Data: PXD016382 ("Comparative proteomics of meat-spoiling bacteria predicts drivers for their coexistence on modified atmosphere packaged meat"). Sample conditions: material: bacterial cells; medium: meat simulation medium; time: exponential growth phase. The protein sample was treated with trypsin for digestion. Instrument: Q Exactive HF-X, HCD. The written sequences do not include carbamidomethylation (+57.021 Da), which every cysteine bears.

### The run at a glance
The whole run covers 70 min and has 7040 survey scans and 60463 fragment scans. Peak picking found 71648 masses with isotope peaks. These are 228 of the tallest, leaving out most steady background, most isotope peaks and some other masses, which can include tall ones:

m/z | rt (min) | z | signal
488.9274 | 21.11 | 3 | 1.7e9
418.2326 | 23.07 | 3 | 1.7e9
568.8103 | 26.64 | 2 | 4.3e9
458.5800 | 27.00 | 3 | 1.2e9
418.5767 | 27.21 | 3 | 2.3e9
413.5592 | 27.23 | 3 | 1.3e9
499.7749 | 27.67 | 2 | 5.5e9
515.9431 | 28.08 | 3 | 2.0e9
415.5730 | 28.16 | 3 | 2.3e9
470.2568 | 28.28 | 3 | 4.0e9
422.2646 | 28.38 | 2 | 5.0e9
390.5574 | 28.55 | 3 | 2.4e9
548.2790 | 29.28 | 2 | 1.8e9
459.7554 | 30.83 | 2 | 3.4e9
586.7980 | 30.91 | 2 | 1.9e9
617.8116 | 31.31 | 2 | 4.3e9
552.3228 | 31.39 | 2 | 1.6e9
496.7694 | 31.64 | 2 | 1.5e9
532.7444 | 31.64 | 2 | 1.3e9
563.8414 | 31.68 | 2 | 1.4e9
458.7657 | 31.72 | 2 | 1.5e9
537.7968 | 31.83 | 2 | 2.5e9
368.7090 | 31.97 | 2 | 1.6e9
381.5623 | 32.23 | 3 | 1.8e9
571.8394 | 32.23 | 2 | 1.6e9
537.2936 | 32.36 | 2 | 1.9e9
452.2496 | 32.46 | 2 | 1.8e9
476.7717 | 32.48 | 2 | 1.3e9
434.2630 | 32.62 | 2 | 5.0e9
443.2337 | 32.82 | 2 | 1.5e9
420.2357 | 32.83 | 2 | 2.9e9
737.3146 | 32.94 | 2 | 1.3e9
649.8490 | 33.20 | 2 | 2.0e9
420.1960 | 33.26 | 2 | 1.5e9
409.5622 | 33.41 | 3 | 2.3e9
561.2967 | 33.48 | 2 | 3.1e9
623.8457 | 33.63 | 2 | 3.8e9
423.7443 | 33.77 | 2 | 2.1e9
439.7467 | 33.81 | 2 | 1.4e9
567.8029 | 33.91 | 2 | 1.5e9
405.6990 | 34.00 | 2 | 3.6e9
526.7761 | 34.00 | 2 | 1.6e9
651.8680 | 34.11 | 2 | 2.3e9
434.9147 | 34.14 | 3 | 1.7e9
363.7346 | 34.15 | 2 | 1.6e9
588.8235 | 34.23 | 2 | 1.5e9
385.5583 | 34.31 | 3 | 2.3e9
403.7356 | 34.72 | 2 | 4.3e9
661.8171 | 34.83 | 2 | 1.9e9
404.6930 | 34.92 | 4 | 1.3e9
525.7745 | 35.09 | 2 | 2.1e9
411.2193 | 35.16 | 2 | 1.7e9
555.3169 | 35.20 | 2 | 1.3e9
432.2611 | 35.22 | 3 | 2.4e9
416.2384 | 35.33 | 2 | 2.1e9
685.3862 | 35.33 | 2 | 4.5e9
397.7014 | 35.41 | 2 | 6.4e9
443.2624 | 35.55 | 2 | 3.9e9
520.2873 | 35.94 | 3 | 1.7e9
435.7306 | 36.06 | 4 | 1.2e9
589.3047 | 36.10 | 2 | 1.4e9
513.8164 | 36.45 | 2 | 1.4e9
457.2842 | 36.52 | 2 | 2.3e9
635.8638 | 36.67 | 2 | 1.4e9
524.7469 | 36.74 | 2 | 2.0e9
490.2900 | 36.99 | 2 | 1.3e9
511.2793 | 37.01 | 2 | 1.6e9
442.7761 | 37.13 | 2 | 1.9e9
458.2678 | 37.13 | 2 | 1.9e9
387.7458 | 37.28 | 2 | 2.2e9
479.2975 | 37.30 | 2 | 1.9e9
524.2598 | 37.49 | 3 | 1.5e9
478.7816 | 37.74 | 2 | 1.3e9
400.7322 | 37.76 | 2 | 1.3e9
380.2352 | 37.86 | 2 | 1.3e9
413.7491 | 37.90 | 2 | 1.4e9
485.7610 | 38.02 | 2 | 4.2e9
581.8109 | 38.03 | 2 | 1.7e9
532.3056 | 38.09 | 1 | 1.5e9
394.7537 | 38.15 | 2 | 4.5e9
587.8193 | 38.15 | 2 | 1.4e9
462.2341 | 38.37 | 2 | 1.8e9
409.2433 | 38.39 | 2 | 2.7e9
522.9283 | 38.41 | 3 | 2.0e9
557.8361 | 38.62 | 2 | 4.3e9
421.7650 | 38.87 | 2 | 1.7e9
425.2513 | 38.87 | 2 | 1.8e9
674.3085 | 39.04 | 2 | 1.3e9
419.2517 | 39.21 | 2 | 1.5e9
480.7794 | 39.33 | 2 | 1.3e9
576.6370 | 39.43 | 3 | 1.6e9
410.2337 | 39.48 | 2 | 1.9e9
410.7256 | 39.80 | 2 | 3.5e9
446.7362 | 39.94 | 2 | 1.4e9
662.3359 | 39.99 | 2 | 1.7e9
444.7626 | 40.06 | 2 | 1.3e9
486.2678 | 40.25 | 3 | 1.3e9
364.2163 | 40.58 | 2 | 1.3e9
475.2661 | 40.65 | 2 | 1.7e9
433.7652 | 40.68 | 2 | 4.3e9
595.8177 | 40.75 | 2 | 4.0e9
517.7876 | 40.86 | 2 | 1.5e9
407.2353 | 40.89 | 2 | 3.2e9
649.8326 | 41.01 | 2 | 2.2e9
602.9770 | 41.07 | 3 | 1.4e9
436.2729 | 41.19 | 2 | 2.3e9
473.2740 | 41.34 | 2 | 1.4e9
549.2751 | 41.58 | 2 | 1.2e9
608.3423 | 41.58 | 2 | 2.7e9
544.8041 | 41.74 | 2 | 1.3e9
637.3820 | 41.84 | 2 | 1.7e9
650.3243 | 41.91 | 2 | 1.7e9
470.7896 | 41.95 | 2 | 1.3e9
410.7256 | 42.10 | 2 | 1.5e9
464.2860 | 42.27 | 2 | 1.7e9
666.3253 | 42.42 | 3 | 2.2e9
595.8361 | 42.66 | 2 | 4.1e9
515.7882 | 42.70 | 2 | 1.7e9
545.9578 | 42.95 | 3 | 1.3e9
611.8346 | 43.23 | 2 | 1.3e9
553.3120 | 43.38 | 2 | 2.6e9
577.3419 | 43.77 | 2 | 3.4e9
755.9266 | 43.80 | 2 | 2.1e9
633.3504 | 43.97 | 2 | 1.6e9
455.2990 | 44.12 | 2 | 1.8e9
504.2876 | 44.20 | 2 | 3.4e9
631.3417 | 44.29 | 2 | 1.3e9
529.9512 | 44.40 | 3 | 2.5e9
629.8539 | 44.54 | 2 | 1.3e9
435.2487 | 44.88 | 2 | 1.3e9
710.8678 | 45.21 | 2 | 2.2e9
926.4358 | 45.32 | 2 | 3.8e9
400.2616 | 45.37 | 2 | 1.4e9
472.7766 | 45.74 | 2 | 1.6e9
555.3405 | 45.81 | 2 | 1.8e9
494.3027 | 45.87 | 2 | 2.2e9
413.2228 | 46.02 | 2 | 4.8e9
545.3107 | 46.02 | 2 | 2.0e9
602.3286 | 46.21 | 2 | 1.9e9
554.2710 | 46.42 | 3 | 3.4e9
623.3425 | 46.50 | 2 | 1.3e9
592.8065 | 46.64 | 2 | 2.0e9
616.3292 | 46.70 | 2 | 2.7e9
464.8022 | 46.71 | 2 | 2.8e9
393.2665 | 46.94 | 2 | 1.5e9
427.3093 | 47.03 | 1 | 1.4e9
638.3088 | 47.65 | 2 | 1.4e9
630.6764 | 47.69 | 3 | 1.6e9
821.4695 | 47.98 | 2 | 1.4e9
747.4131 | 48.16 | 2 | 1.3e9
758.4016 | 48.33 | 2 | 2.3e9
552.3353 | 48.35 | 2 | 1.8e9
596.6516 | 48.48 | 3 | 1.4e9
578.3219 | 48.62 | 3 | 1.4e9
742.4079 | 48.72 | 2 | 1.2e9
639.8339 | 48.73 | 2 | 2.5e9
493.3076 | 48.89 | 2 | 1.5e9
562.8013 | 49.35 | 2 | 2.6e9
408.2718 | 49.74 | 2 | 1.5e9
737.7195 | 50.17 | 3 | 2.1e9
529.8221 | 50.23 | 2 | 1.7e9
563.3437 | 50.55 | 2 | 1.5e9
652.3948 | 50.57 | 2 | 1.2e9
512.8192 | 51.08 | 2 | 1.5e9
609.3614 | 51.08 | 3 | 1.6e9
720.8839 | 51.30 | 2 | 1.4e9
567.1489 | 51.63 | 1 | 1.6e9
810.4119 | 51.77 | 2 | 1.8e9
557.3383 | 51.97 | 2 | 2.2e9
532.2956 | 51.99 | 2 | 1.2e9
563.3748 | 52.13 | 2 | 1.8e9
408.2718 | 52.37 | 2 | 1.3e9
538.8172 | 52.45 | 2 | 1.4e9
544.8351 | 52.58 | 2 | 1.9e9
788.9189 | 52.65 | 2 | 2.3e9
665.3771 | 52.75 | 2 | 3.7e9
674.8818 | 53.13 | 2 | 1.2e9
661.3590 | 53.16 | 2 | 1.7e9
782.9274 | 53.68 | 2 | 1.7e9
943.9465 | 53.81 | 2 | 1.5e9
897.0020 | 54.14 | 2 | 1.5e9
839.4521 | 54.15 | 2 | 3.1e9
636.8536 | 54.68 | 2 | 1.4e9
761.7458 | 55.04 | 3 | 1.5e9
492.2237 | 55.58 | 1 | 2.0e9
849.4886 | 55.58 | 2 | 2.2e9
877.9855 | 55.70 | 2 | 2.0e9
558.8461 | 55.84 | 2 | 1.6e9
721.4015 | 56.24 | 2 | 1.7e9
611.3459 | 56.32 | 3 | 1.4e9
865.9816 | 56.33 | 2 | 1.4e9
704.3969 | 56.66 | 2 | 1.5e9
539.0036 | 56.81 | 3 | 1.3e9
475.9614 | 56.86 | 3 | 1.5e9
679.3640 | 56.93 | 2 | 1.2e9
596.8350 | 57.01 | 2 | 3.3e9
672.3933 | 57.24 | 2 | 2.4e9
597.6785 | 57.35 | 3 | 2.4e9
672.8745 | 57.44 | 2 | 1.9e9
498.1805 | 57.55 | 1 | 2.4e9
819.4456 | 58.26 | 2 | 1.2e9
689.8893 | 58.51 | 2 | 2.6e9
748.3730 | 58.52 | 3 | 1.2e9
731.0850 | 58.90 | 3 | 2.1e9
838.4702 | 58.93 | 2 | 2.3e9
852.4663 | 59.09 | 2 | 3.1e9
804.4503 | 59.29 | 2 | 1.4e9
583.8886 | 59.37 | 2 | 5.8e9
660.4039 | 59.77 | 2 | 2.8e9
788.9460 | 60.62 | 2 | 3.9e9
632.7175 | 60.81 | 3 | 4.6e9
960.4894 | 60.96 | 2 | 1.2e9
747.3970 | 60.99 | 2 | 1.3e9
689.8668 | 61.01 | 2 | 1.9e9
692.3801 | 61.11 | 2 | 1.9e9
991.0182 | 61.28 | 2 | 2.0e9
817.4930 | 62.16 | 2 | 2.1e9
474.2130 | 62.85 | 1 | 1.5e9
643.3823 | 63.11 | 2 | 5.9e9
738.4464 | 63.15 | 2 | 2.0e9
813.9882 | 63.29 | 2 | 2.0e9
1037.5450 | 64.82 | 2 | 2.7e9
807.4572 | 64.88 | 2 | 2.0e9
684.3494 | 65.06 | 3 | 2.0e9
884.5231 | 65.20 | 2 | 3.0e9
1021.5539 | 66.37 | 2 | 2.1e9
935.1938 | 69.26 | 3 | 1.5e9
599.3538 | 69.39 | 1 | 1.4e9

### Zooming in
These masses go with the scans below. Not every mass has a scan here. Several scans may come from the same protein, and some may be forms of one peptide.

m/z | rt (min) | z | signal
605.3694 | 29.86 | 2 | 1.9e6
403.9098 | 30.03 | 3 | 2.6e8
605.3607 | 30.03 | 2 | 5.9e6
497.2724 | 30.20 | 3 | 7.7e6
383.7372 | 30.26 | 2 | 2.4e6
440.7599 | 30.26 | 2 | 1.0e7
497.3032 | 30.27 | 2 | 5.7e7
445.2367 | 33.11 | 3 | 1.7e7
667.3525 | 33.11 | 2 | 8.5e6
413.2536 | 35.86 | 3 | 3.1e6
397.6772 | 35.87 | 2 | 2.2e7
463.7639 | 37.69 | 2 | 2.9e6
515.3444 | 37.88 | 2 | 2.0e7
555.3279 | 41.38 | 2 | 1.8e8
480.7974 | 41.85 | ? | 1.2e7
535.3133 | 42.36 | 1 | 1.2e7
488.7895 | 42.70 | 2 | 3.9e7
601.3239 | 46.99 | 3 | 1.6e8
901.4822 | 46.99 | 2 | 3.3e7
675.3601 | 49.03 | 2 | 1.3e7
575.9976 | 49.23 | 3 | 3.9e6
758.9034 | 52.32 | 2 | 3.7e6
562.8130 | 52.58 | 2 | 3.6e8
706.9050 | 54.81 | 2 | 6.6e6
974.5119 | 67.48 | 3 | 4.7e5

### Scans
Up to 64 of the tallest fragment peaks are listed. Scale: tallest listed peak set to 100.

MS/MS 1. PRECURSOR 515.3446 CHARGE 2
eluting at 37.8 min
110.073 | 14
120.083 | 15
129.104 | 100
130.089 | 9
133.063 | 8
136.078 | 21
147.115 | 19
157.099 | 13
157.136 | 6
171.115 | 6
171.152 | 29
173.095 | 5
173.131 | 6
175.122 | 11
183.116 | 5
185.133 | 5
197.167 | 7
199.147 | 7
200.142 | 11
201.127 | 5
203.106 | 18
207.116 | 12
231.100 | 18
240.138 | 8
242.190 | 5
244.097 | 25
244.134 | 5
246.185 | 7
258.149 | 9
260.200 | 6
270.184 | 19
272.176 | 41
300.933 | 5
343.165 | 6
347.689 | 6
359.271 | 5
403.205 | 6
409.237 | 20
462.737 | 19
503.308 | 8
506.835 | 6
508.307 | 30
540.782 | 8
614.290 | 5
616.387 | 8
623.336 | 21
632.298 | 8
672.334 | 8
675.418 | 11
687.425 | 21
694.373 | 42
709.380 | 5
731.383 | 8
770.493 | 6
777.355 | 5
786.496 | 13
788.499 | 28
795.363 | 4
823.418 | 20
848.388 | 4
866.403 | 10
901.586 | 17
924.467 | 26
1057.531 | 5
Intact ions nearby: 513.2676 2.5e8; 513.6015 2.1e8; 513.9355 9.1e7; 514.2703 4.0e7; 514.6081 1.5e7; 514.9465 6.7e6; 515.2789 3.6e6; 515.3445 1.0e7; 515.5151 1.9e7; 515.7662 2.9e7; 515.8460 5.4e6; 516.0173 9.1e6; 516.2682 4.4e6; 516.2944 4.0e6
Fragment matches: 147.115 y1 +K, 260.200 y2 +L, 359.271 y3 +V, 675.418 y6 +TTN, 788.499 y7 +I, 901.586 y8 +L, 242.190 b2 +KL, 770.493 b7, 129.104 y1-H2O, 130.089 y1-NH3, 270.184 b5-H2O++, 506.835 p-NH3++
Match: KLITTNVLK (confidence 90%)
Protein: Histidine phosphatase family protein (CNY62_11350, A0A1D2LHN6)
Likely also present: AYKEDTSALGVTEADVHPR (4+, m/z 515.52): 175.122 y1, 272.176 y2, 409.237 y3, 508.307 y4, 623.336 y5, 694.373 y6, 795.363 b7, 823.418 y7, 866.403 b8, 924.467 y8

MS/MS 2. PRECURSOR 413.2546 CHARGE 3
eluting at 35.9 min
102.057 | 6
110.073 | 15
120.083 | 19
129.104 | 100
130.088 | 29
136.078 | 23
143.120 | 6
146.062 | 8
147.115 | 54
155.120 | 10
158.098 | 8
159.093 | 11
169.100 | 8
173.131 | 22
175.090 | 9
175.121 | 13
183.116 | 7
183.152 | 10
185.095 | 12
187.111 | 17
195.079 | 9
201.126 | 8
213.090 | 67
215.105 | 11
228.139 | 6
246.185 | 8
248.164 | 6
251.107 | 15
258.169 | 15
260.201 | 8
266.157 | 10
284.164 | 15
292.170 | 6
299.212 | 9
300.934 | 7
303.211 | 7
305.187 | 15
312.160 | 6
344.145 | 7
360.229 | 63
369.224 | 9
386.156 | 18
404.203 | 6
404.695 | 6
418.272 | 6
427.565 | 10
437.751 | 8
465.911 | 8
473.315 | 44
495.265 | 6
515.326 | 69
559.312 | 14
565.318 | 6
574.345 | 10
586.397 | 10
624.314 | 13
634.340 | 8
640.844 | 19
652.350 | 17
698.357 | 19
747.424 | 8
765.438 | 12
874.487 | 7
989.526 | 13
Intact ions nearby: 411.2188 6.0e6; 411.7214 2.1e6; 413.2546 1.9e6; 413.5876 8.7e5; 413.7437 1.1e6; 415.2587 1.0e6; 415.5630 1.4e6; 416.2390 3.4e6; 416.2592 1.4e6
Fragment matches: 147.115 y1 +K, 246.185 y2 +V, 303.211 y3 +G, 360.229 y4 +G, 473.315 y5 +I, 586.397 y6 +L, 565.318 b5, 652.350 b6 +S, 765.438 b7 +L, 129.104 y1-H2O, 130.088 y1-NH3, 634.340 b6-H2O, 747.424 b7-H2O, 228.139 int(IGG), 110.073 immonium H
Match: KHIDASLIGGVK (confidence 99%)
Protein: ATP synthase subunit delta (atpH, A0A1D2JXZ1)

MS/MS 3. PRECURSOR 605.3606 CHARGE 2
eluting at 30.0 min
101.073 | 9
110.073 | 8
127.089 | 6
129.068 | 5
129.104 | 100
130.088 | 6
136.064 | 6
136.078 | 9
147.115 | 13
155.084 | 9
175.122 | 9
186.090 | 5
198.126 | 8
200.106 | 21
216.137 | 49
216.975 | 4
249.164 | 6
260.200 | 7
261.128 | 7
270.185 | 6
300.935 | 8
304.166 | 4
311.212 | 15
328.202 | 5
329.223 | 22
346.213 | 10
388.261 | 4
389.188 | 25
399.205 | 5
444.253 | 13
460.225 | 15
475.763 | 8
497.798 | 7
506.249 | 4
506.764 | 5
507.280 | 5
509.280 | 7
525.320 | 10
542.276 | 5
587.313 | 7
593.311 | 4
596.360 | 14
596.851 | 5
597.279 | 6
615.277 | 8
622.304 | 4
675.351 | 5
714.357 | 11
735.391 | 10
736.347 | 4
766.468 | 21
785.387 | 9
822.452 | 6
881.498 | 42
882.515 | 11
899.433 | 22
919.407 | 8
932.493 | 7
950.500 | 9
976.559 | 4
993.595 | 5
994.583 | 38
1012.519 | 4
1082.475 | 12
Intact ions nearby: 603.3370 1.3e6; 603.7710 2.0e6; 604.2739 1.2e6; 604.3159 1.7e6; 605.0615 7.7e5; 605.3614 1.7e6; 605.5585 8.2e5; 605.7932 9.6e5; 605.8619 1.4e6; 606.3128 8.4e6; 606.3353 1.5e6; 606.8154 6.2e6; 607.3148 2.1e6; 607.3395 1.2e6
Fragment matches: 147.115 y1 +K, 260.200 y2 +I, 388.261 y3 +Q, 525.320 y4 +H, 596.360 y5 +A, 766.468 y7 +GL, 881.498 y8 +N(deam), 994.583 y9 +L, 497.798 y9++, 216.137 b2 +SK, 329.223 b3 +L, 444.253 b4 +N(deam), 822.452 b8, 475.763 b9++ +Q, 129.104 y1-H2O, 130.088 y1-NH3, 198.126 b2-H2O, 311.212 b3-H2O, 596.851 p-NH3++, 101.073 immonium Q, 110.073 immonium H
Match: SKLN(deam)GLAHQIK (confidence 99%)
Protein: ATP synthase subunit delta (atpH, A0A1D2JXZ1)

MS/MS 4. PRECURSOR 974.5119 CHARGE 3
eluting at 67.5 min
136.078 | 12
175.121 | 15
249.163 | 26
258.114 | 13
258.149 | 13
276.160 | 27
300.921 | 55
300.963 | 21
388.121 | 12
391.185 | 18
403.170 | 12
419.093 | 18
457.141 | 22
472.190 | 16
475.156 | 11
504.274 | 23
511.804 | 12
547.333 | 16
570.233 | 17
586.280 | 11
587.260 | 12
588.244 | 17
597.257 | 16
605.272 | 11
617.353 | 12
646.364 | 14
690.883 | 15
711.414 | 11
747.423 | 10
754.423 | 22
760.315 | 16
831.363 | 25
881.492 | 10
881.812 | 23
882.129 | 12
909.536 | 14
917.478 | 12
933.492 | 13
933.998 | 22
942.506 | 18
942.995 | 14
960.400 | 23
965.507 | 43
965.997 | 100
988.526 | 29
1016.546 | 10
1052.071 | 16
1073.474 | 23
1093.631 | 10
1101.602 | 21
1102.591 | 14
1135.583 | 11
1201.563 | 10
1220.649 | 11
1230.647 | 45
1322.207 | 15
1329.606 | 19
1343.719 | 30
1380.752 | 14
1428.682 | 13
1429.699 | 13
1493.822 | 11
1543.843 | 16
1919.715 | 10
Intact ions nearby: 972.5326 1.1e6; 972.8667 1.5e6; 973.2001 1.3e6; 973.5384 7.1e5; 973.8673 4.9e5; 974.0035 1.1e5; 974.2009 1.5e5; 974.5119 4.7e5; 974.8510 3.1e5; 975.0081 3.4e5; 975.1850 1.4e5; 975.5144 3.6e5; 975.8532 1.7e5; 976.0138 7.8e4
Fragment matches: 175.121 y1 +R, 597.257 y4 +CFD, 760.315 y5 +Y, 831.363 y6 +A, 960.400 y7 +E, 1073.474 y8 +L, 1329.606 y10 +QQ, 1428.682 y11 +V, 909.536 b9, 511.804 b10++ +L, 1093.631 b11 +A, 547.333 b11++, 1380.752 b14 +SEA, 690.883 b14++, 1493.822 b15 +L, 747.423 b15++, 472.190 y7-NH3++, 646.364 b13-H2O++, 136.078 immonium Y
Match: ERPLTAAGILASEALVQQLEAYCFDR (confidence 90%)
Protein: Histidine phosphatase family protein (CNY62_11350, A0A1D2LHN6)

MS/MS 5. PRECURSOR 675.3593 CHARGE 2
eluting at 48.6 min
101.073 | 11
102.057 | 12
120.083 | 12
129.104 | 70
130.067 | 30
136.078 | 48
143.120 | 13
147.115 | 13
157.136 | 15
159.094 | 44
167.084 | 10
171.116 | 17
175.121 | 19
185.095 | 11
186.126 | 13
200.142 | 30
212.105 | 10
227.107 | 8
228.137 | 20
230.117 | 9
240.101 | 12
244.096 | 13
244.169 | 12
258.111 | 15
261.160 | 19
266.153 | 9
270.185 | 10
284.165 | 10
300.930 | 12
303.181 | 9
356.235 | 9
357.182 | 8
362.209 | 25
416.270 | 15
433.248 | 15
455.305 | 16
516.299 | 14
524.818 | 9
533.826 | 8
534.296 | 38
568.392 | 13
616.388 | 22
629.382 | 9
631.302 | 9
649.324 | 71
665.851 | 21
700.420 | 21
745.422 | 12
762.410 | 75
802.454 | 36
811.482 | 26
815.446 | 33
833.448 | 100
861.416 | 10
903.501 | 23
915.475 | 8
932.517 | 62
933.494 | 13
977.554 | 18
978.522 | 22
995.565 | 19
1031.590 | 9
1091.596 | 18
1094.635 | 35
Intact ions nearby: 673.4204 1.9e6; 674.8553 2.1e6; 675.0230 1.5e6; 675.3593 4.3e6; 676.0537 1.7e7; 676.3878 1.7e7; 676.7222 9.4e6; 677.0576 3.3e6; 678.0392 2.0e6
Fragment matches: 175.121 y1 +R, 516.299 y4 +NIN, 629.382 y5 +L, 700.420 y6 +A, 815.446 y7 +D, 978.522 y8 +Y, 1091.596 y9 +L, 258.111 b2 +QE, 240.101 b2-H2O, 101.073 a1, 230.117 a2, 665.851 p-H2O++, 102.057 immonium E, 136.078 immonium Y
Match: QELYDALNINR isolated at M+1 (confidence 90%)
Protein: PDZ domain-containing protein (CNY62_07095, A0A1D2LB17)

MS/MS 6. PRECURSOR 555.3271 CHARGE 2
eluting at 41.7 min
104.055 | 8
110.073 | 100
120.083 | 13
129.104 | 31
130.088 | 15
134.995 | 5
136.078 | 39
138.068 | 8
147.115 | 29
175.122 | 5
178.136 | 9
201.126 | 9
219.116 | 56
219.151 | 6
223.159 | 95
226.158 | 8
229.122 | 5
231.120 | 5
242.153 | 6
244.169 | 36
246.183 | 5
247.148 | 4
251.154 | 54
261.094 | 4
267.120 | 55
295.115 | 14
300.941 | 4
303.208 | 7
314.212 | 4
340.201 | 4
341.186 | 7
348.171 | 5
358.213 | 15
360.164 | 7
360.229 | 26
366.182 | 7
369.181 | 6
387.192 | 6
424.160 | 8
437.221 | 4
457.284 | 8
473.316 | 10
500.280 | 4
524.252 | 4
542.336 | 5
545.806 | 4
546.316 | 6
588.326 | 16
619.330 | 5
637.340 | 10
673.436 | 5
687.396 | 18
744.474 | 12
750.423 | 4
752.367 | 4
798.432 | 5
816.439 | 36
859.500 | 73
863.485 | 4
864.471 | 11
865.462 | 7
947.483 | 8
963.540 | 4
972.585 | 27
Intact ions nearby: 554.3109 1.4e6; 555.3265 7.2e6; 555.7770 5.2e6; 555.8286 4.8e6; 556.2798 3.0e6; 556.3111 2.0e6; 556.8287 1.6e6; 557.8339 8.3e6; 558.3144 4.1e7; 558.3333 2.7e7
Relative to scan 2, the neutral mass is about 128.10 Da lighter. Recurring here: that scan's y1, y2, y3, y4 and y5. Moved by the same mass: scan 2's b5 to 437.221 (b4 here), b6 to 524.252 (b5 here), b7 to 637.340 (b6 here).
Fragment matches: 147.115 y1 +K, 246.183 y2 +V, 303.208 y3 +G, 360.229 y4 +G, 473.316 y5 +I, 673.436 y7 +SL, 744.474 y8 +A, 859.500 y9 +D, 972.585 y10 +I, 251.154 b2 +HI, 366.182 b3 +D, 437.221 b4 +A, 524.252 b5 +S, 637.340 b6 +L, 750.423 b7 +I, 864.471 b9 +GG, 963.540 b10 +V, 129.104 y1-H2O, 130.088 y1-NH3, 348.171 b3-H2O, 619.330 b6-H2O, 223.159 a2, 546.316 p-H2O++, 201.126 int(SL), 229.122 int(ID), 314.212 int(SLI), 387.192 int(IDAS), 110.073 immonium H
Match: HIDASLIGGVK (confidence 99%)
Protein: ATP synthase subunit delta (atpH, A0A1D2JXZ1)
Likely also present: YMEVMVNPK (2+, m/z 555.78): 244.169 y2, 295.115 b2, 358.213 y3, 424.160 b3, 457.284 y4, 588.326 y5, 687.396 y6, 816.439 y7, 947.483 y8

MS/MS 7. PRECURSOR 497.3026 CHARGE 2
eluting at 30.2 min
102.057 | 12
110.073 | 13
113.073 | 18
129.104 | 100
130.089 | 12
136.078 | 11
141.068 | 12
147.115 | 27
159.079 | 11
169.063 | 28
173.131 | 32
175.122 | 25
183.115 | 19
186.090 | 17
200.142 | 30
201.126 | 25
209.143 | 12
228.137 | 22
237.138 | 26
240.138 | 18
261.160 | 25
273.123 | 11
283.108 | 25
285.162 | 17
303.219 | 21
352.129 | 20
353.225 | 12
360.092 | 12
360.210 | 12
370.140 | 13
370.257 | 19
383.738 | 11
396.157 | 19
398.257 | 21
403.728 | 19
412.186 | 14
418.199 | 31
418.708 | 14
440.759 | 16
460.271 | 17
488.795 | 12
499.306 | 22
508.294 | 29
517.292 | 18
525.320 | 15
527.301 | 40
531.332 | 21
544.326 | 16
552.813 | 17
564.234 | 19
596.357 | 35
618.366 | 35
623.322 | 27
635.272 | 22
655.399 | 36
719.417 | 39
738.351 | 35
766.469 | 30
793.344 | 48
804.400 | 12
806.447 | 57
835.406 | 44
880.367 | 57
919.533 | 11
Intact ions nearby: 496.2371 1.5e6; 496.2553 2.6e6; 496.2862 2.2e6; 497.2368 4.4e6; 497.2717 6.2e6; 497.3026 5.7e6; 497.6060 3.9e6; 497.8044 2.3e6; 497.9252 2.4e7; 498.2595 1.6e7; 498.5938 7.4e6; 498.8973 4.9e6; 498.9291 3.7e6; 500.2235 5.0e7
Relative to scan 3, this peptide measures about 216.12 Da lighter. The peaks in common include scan 3's y1, y4, y5 and y7. Shifted by that mass: that scan's b4 to 228.137 (b2 here).
Fragment matches: 147.115 y1 +K, 525.320 y4 +HQI, 596.357 y5 +A, 766.469 y7 +GL, 383.738 y7++, 440.759 y8++ +N, 228.137 b2 +LN, 285.162 b3 +G, 129.104 y1-H2O, 130.089 y1-NH3, 508.294 y4-NH3, 200.142 a2, 488.795 p-NH3++, 110.073 immonium H
Match: LNGLAHQIK (confidence 99%)
Protein: ATP synthase subunit delta (atpH, A0A1D2JXZ1)
Likely also present: RAGIEKPDDYVAR (3+, m/z 497.27): 175.122 y1, 398.257 b4, 527.301 b5, 623.322 y5, 655.399 b6, 738.351 y6, 835.406 y7

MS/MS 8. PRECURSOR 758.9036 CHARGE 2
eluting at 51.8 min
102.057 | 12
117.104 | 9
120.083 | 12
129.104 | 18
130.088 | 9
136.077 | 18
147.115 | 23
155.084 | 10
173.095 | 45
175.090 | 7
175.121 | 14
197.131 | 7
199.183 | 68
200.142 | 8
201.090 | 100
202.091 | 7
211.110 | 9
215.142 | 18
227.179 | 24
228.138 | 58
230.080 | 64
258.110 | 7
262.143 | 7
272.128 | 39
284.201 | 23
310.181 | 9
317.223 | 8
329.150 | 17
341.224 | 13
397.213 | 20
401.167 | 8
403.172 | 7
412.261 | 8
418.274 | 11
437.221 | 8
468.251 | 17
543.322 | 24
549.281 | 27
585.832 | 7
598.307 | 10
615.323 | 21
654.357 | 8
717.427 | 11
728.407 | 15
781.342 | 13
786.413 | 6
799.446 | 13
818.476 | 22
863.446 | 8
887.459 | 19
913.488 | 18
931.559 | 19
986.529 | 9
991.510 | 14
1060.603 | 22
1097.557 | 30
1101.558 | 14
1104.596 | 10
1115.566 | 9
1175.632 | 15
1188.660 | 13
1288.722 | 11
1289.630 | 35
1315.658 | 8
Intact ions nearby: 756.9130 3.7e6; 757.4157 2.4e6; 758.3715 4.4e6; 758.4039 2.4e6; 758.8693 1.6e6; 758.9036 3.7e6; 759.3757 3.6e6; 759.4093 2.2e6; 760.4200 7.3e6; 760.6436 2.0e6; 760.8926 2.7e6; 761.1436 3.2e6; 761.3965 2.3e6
Fragment matches: 147.115 y1 +K, 317.223 y3 +AV, 418.274 y4 +T, 717.427 y7 +AEV, 818.476 y8 +T, 931.559 y9 +L, 1060.603 y10 +E, 1188.660 y11 +Q, 230.080 b2 +DN, 329.150 b3 +V, 129.104 y1-H2O, 130.088 y1-NH3, 585.832 y11-H2O++, 102.057 immonium E
Match: DNVQELTAEVTAVK (confidence 90%)
Protein: ATP synthase subunit delta (atpH, A0A1D2JXZ1)
Likely also present: IIGMDVTDQPALDK (2+, m/z 758.40): 227.179 b2, 262.143 y2, 284.201 b3, 543.322 y5, 786.413 y7, 887.459 y8, 986.529 y9, 1101.558 y10, 1289.630 y12

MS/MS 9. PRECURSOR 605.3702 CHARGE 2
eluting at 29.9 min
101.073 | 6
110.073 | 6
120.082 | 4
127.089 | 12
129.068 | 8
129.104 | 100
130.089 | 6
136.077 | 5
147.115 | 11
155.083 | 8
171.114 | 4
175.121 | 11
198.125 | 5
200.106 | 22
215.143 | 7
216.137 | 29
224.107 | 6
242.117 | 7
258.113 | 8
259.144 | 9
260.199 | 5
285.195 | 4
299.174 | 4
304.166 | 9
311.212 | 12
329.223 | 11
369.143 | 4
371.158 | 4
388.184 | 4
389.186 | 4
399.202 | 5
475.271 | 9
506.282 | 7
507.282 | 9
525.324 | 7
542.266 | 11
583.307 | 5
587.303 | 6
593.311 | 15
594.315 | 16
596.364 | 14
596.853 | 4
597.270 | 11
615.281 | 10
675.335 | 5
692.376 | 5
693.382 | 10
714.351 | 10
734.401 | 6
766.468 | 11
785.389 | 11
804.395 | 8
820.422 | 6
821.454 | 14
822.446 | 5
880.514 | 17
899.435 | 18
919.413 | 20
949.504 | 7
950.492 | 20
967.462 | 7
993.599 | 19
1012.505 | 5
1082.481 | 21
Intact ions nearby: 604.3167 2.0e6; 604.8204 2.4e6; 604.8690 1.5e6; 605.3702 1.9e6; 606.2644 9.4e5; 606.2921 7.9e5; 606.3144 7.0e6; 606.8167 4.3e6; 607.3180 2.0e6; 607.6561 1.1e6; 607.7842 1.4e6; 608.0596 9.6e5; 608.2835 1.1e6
Fragment matches: 147.115 y1 +K, 260.199 y2 +I, 525.324 y4 +HQ, 596.364 y5 +A, 766.468 y7 +GL, 880.514 y8 +N, 993.599 y9 +L, 216.137 b2 +SK, 329.223 b3 +L, 475.271 b9++, 129.104 y1-H2O, 130.089 y1-NH3, 198.125 b2-H2O, 311.212 b3-H2O, 101.073 immonium Q, 110.073 immonium H
Match: SKLNGLAHQIK isolated at M+1 (confidence 99%)
Protein: ATP synthase subunit delta (atpH, A0A1D2JXZ1)

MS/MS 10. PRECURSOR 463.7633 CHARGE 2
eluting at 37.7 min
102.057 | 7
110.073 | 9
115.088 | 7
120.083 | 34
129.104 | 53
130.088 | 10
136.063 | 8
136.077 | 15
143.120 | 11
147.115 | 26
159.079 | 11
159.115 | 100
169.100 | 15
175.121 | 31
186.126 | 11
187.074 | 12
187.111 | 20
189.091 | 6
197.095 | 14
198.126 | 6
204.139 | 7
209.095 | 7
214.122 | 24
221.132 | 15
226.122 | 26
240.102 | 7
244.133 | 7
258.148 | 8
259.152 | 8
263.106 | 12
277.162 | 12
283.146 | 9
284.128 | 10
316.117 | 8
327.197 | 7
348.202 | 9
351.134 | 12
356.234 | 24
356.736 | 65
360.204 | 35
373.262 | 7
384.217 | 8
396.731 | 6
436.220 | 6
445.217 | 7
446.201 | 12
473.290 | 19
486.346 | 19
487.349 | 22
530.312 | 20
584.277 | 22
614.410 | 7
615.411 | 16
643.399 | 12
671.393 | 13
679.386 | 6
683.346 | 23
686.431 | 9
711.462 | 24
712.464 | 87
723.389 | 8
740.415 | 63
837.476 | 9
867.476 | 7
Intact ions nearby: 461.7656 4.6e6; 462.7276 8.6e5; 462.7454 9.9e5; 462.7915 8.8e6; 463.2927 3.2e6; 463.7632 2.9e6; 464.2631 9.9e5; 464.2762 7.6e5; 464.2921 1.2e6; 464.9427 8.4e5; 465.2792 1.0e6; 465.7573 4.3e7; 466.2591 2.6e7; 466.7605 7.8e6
Fragment matches: 175.121 y1 +R, 360.204 y3 +AN, 473.290 y4 +I, 530.312 y5 +G, 643.399 y6 +I, 740.415 y7 +N(-nh3), 187.111 b2 +SV, 284.128 b3 +N(-nh3), 723.389 y7-NH3, 169.100 b2-H2O, 159.115 a2
Match: SVN(-nh3)IGIANR (confidence 90%)
Protein: ATP synthase subunit delta (atpH, A0A1D2JXZ1)

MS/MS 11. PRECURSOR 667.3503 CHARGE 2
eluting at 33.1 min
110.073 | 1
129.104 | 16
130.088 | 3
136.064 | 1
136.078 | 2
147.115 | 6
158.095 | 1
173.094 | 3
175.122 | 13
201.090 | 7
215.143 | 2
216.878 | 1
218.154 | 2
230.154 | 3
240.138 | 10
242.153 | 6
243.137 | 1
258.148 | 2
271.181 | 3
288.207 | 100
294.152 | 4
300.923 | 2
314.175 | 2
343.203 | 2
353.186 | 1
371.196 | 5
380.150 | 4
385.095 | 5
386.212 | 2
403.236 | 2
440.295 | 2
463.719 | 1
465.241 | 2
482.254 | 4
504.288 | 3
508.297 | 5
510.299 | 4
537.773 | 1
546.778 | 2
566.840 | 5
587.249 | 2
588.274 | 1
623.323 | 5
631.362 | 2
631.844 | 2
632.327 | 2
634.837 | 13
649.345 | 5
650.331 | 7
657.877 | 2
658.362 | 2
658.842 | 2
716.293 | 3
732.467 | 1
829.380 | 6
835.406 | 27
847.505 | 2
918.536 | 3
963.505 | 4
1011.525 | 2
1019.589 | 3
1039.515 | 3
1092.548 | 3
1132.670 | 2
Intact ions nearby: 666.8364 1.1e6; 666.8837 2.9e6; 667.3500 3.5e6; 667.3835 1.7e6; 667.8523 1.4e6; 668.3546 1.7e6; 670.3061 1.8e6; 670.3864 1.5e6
Fragment matches: 175.122 y1 +R, 508.297 y4 +YVA, 623.323 y5 +D, 835.406 y7 +PD, 963.505 y8 +K, 482.254 y8++, 1092.548 y9 +E, 546.778 y9++, 242.153 b3 +AGI, 371.196 b4 +E, 158.095 y1-NH3, 537.773 y9-H2O++, 353.186 b4-H2O, 343.203 a4, 658.842 p-NH3++, 136.078 immonium Y
Match: AGIEKPDDYVAR (confidence 99%)
Protein: Histidine phosphatase family protein (CNY62_11350, A0A1D2LHN6)
Likely also present: AELTADKTLTAAK (2+, m/z 666.88): 147.115 y1, 201.090 b2, 218.154 y2, 314.175 b3, 732.467 y7, 847.505 y8, 918.536 y9, 1019.589 y10, 1132.670 y11

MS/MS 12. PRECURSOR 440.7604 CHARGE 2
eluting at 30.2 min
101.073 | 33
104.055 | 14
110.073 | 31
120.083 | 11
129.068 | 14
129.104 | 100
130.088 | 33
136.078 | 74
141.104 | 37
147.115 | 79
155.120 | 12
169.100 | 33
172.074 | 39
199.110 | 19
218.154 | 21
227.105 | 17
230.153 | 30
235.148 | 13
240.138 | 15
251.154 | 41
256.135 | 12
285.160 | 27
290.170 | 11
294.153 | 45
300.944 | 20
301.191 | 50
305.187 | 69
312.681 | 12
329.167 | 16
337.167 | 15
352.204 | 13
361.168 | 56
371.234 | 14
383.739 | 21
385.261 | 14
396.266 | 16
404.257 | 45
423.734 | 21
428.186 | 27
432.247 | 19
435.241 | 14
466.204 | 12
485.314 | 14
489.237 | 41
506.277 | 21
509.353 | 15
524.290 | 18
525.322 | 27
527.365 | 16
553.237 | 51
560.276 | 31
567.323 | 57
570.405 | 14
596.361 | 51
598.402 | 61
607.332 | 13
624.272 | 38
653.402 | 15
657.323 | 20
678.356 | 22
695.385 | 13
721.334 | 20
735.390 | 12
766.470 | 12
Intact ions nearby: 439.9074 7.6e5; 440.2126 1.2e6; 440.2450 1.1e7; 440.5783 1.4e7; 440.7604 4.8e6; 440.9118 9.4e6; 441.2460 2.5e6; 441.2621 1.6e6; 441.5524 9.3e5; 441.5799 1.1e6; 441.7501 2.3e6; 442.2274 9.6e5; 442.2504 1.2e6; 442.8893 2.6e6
Relative to scan 7, the neutral mass is about 113.08 Da lighter. The two peak together, so the shorter may have broken off the longer in the ion source. The peaks in common include scan 7's y1, y4, y5, y7 and y7++. Shifted by that mass: that scan's b3 to 172.074 (b2 here).
Fragment matches: 147.115 y1 +K, 525.322 y4 +HQI, 596.361 y5 +A, 766.470 y7 +GL, 383.739 y7++, 172.074 b2 +NG, 285.160 b3 +L, 129.104 y1-H2O, 130.088 y1-NH3, 371.234 y3-NH3, 290.170 y5-NH3++, 432.247 p-NH3++, 337.167 int(AHQ), 101.073 immonium Q, 110.073 immonium H
Match: NGLAHQIK (confidence 98%)
Protein: ATP synthase subunit delta (atpH, A0A1D2JXZ1)

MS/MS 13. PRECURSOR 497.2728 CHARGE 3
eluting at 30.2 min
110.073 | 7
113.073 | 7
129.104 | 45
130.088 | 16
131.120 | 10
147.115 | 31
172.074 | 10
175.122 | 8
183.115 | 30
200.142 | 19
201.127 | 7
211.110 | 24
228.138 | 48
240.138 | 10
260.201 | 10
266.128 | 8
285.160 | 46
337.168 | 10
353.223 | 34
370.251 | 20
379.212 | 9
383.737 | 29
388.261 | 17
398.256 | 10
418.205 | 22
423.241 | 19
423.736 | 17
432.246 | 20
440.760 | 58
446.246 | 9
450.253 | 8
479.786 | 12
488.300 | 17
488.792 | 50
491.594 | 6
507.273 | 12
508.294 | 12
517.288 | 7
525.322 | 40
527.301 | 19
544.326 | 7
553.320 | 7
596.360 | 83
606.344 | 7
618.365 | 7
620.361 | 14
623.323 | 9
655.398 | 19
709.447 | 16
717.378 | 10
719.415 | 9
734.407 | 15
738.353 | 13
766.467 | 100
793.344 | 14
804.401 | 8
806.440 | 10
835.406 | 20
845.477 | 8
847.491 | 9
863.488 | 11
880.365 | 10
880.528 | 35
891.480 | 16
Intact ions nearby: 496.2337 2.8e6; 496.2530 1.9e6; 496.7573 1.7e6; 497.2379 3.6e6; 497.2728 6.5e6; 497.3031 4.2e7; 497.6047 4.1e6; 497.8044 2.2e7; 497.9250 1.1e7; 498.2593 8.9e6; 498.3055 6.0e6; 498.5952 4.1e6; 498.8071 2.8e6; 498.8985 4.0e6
Relative to scan 11, the neutral mass is about 156.11 Da heavier. Recurring here: that scan's y1, y4, y5 and y7. Moved by the same mass: scan 11's b3 to 398.256 (b4 here), b4 to 527.301 (b5 here).
Fragment matches: 175.122 y1 +R, 508.294 y4 +YVA, 623.323 y5 +D, 738.353 y6 +D, 835.406 y7 +P, 418.205 y7++, 398.256 b4, 527.301 b5 +E, 655.398 b6 +K, 491.594 p-NH3+++
Match: RAGIEKPDDYVAR (confidence 90%)
Protein: Histidine phosphatase family protein (CNY62_11350, A0A1D2LHN6)
Likely also present: LNGLAHQIK (2+, m/z 497.30): 147.115 y1, 228.138 b2, 260.201 y2, 285.160 b3, 388.261 y3, 525.322 y4, 596.360 y5, 606.344 b6, 709.447 y6, 734.407 b7, 766.467 y7, 847.491 b8

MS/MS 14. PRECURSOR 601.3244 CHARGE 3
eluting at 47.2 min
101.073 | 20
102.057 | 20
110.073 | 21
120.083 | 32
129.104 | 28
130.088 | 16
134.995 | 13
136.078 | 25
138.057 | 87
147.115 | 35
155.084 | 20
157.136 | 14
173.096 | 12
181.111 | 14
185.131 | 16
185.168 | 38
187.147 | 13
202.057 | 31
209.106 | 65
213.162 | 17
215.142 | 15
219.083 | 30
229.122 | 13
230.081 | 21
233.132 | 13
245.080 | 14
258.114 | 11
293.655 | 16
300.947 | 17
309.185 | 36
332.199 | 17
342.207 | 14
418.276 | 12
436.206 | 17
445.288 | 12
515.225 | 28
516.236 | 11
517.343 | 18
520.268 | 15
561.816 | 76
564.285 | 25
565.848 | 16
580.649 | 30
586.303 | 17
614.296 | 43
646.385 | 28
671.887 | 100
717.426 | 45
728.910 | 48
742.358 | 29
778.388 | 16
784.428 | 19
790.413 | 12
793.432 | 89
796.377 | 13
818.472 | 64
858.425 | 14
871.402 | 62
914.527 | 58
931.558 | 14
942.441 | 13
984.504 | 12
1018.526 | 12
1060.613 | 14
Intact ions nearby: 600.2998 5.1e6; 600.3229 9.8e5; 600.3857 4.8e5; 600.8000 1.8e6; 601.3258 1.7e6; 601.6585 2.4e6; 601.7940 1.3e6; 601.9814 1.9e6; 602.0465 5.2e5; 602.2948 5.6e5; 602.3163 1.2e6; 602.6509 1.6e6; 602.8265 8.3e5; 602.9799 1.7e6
Against scan 8, this peptide measures about 285.16 Da heavier. Recurring here: that scan's y1, y4, y7, y8, y9 and y10. Moved by the same mass: scan 8's b3 to 614.296 (b5 here).
Fragment matches: 147.115 y1 +K, 418.276 y4 +TAV, 517.343 y5 +V, 646.385 y6 +E, 717.426 y7 +A, 818.472 y8 +T, 931.558 y9 +L, 1060.613 y10 +E, 515.225 b4, 258.114 b4++, 614.296 b5 +V, 742.358 b6 +Q, 871.402 b7 +E, 436.206 b7++, 129.104 y1-H2O, 130.088 y1-NH3, 914.527 y9-NH3, 102.057 a1, 586.303 a5, 101.073 immonium Q
Match: ERDNVQELTAEVTAVK (confidence 99%)
Protein: ATP synthase subunit delta (atpH, A0A1D2JXZ1)

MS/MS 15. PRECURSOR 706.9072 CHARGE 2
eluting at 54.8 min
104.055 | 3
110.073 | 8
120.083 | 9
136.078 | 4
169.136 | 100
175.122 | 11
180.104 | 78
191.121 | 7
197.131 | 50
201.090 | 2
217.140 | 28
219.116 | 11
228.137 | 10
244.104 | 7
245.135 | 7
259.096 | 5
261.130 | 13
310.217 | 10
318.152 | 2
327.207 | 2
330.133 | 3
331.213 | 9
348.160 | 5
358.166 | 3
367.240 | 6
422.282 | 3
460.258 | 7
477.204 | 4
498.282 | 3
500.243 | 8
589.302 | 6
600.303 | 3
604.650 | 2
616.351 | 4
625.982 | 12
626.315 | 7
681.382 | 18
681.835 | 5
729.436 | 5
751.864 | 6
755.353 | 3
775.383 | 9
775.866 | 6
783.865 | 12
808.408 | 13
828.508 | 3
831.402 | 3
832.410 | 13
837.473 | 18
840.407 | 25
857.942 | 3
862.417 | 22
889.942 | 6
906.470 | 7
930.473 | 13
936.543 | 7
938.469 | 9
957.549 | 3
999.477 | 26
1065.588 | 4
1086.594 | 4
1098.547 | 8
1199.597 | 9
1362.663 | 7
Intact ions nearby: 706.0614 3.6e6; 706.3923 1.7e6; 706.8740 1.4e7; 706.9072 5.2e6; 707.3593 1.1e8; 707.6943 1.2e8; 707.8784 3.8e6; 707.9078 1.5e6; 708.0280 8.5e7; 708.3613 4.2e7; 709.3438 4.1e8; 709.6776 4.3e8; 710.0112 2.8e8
Fragment matches: 175.122 y1 +R, 616.351 y5, 729.436 y6 +I, 828.508 y7 +V, 957.549 y8 +E, 1086.594 y9 +E, 228.137 b2 +LN, 327.207 b3 +V
Match: LNVEEVIALQER (confidence 90%)
Protein: Histidine phosphatase family protein (CNY62_11350, A0A1D2LHN6)
Likely also present: LM(ox)PVLGMYTVHSWEEGVR (3+, m/z 707.36): 261.130 b2, 331.213 y3, 460.258 y4, 589.302 y5, 775.383 y6, 862.417 y7, 999.477 y8, 1098.547 y9, 1199.597 y10, 1362.663 y11

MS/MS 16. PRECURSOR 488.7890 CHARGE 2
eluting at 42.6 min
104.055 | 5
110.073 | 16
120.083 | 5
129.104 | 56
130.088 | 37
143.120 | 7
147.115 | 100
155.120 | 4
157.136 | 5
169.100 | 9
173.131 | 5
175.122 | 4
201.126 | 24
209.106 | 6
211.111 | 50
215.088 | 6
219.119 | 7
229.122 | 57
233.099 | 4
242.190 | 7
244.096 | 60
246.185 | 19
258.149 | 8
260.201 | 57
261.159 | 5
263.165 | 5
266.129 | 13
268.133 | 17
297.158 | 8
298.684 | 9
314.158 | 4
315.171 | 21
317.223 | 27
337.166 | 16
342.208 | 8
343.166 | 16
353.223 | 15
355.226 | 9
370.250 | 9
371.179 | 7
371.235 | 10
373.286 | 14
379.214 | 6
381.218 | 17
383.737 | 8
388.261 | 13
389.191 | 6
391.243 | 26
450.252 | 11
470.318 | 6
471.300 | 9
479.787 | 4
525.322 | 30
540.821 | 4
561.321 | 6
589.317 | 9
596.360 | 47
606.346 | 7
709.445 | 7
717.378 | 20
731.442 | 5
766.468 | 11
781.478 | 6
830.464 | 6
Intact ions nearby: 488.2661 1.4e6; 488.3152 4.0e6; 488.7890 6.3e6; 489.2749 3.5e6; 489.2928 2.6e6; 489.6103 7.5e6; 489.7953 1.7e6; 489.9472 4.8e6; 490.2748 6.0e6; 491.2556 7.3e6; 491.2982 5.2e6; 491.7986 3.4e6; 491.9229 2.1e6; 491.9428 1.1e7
Relative to scan 7, this peptide measures about 17.03 Da lighter. The peaks in common include scan 7's y1, y4, y5, y7 and y7++. Shifted by that mass: that scan's b2 to 211.111, b3 to 268.133.
Fragment matches: 147.115 y1 +K, 260.201 y2 +I, 388.261 y3 +Q, 525.322 y4 +H, 263.165 y4++, 596.360 y5 +A, 298.684 y5++, 709.445 y6 +L, 355.226 y6++, 766.468 y7 +G, 383.737 y7++, 211.111 b2 +LN(-nh3), 268.133 b3 +G, 381.218 b4 +L, 589.317 b6 +AH, 717.378 b7 +Q, 830.464 b8 +I, 129.104 y1-H2O, 130.088 y1-NH3, 242.190 y2-H2O, 370.250 y3-H2O, 371.235 y3-NH3, 353.223 a4, 561.321 a6, 479.787 p-H2O++, 209.106 int(AH), 266.129 int(HQ), 337.166 int(AHQ), 379.214 int(HQI), 450.252 int(LAHQ), 110.073 immonium H
Match: LN(-nh3)GLAHQIK (confidence 75%)
Protein: ATP synthase subunit delta (atpH, A0A1D2JXZ1), if the peptide is right

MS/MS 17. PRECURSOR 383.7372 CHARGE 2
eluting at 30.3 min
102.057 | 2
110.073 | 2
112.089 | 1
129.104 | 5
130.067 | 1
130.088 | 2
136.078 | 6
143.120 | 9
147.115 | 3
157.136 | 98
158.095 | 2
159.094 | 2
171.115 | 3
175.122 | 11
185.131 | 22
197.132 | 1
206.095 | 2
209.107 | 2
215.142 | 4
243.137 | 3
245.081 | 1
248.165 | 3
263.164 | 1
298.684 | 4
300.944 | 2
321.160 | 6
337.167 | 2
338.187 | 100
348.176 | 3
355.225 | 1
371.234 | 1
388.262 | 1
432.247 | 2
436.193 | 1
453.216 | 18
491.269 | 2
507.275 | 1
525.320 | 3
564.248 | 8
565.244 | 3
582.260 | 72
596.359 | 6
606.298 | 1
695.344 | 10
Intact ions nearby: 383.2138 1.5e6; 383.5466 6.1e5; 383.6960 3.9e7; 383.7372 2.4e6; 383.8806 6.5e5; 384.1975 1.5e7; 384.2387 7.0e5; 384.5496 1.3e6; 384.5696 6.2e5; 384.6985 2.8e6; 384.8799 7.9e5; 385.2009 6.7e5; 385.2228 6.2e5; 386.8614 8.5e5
Compared with scan 12, this peptide measures about 114.05 Da lighter. The two peak together, so the shorter may have broken off the longer in the ion source. Recurring here: that scan's y1, y4 and y5. Shifted by that mass: scan 12's b3 to 171.115 (b2 here).
Fragment matches: 147.115 y1 +K, 388.262 y3 +QI, 525.320 y4 +H, 263.164 y4++, 596.359 y5 +A, 298.684 y5++, 355.225 y6++ +L, 171.115 b2 +GL, 507.275 b5 +AHQ, 129.104 y1-H2O, 130.088 y1-NH3, 371.234 y3-NH3, 143.120 a2, 110.073 immonium H
Match: GLAHQIK (confidence 90%)
Protein: ATP synthase subunit delta (atpH, A0A1D2JXZ1)

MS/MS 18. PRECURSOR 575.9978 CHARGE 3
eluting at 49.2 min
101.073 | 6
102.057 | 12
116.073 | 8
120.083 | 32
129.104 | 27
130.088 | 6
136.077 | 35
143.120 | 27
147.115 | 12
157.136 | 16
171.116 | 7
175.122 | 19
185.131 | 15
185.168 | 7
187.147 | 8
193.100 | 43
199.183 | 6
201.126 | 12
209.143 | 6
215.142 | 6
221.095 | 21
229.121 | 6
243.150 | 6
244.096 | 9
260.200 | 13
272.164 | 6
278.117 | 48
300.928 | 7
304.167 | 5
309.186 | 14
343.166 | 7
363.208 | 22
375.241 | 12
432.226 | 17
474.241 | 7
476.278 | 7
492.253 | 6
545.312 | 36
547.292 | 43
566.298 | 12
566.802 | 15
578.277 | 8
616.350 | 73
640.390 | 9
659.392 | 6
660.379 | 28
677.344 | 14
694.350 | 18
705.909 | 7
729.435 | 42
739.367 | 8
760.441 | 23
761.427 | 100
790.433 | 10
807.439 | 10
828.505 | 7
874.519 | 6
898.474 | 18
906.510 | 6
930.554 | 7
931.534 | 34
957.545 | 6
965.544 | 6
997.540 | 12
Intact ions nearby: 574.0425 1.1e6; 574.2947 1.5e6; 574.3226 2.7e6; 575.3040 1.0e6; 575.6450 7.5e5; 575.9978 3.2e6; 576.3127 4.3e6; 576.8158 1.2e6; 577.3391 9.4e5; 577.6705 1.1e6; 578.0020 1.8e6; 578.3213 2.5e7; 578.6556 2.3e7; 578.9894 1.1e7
Relative to scan 15, this peptide measures about 313.17 Da heavier. The peaks in common include scan 15's y1, y5, y6, y7 and y8. Shifted by that mass: scan 15's b3 to 640.390 (b6 here).
Fragment matches: 175.122 y1 +R, 304.167 y2 +E, 432.226 y3 +Q, 545.312 y4 +L, 616.350 y5 +A, 729.435 y6 +I, 828.505 y7 +V, 957.545 y8 +E, 640.390 b6, 898.474 b8 +EE, 997.540 b9 +V, 343.166 int(NVE), 101.073 immonium Q, 102.057 immonium E
Match: ANKLNVEEVIALQER (confidence 99%)
Protein: Histidine phosphatase family protein (CNY62_11350, A0A1D2LHN6)

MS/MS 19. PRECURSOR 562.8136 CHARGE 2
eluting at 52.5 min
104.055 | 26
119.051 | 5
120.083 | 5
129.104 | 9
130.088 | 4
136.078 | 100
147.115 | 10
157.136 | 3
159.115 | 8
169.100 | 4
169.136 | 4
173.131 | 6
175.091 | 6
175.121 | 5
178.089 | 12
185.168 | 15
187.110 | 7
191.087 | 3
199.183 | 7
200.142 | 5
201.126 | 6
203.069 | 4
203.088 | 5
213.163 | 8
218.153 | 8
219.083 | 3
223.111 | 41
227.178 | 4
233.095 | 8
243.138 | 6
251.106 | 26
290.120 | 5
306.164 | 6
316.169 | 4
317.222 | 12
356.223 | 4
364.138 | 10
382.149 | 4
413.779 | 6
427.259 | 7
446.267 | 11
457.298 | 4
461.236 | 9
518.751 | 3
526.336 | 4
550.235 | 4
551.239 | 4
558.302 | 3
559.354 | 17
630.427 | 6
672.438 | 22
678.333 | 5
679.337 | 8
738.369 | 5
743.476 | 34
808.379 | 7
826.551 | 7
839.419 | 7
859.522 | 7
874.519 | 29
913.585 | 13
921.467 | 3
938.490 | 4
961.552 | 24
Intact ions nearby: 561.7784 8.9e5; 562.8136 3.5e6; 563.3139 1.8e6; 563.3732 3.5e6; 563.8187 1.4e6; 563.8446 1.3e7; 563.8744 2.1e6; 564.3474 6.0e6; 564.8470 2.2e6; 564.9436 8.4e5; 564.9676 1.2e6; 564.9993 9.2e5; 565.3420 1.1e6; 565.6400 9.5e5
Fragment matches: 147.115 y1 +K, 218.153 y2 +A, 317.222 y3 +V, 446.267 y4 +E, 559.354 y5 +L, 672.438 y6 +L, 743.476 y7 +A, 874.519 y8 +M, 961.552 y9 +S, 251.106 b2 +YS, 382.149 b3 +M, 129.104 y1-H2O, 130.088 y1-NH3, 200.142 y2-H2O, 201.126 y2-NH3, 233.095 b2-H2O, 364.138 b3-H2O, 223.111 a2, 175.091 int(MA-CO), 191.087 int(SM-CO), 199.183 int(LL-CO), 203.088 int(MA), 219.083 int(SM), 227.178 int(LL), 243.138 int(LE), 290.120 int(SMA), 356.223 int(LLE), 427.259 int(ALLE), 104.055 immonium M, 136.078 immonium Y
Match: YSMALLEVAK (confidence 99%)
Protein: ATP synthase subunit delta (atpH, A0A1D2JXZ1)

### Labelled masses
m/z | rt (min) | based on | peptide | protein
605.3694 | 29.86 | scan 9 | SKLNGLAHQIK isolated at M+1 | atpH
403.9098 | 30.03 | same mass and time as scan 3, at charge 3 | SKLN(deam)GLAHQIK | atpH
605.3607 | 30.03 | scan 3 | SKLN(deam)GLAHQIK | atpH
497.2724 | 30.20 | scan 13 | RAGIEKPDDYVAR | Histidine phosphatase family protein (A0A1D2LHN6)
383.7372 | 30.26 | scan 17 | GLAHQIK | atpH
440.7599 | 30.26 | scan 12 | NGLAHQIK | atpH
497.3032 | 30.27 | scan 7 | LNGLAHQIK | atpH
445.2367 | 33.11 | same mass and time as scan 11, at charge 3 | AGIEKPDDYVAR | Histidine phosphatase family protein (A0A1D2LHN6)
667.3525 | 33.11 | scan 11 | AGIEKPDDYVAR | Histidine phosphatase family protein (A0A1D2LHN6)
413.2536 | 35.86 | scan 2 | KHIDASLIGGVK | atpH
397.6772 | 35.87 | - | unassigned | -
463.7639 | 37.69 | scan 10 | SVN(-nh3)IGIANR | atpH
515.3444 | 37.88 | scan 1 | KLITTNVLK | Histidine phosphatase family protein (A0A1D2LHN6)
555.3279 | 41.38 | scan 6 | HIDASLIGGVK | atpH
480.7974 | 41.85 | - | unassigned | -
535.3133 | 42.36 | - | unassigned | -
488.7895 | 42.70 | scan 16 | LN(-nh3)GLAHQIK (uncertain) | atpH, if the peptide is right
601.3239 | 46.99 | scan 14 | ERDNVQELTAEVTAVK | atpH
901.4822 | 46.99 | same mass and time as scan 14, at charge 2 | ERDNVQELTAEVTAVK | atpH
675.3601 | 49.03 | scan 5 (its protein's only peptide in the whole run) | QELYDALNINR isolated at M+1 | PDZ domain-containing protein (A0A1D2LB17) (rests on one peptide)
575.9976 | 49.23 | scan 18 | ANKLNVEEVIALQER | Histidine phosphatase family protein (A0A1D2LHN6)
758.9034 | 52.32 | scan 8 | DNVQELTAEVTAVK | atpH
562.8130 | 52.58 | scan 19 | YSMALLEVAK | atpH
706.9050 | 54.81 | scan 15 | LNVEEVIALQER | Histidine phosphatase family protein (A0A1D2LHN6)
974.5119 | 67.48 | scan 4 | ERPLTAAGILASEALVQQLEAYCFDR | Histidine phosphatase family protein (A0A1D2LHN6)

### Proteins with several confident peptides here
- Scans 1, 4, 11, 13, 15 and 18: 6 peptides of Histidine phosphatase family protein (CNY62_11350, A0A1D2LHN6). These scans cover residues 22-47, 66-80, 84-96 and 178-186 of its 188 residues.
- Scans 2, 3, 6, 7, 8, 9, 10, 12, 14, 17 and 19: 10 peptides of ATP synthase subunit delta (atpH, A0A1D2JXZ1). These scans cover residues 2-36, 143-154 and 168-178 of its 180 residues. Scan 16 may belong here too.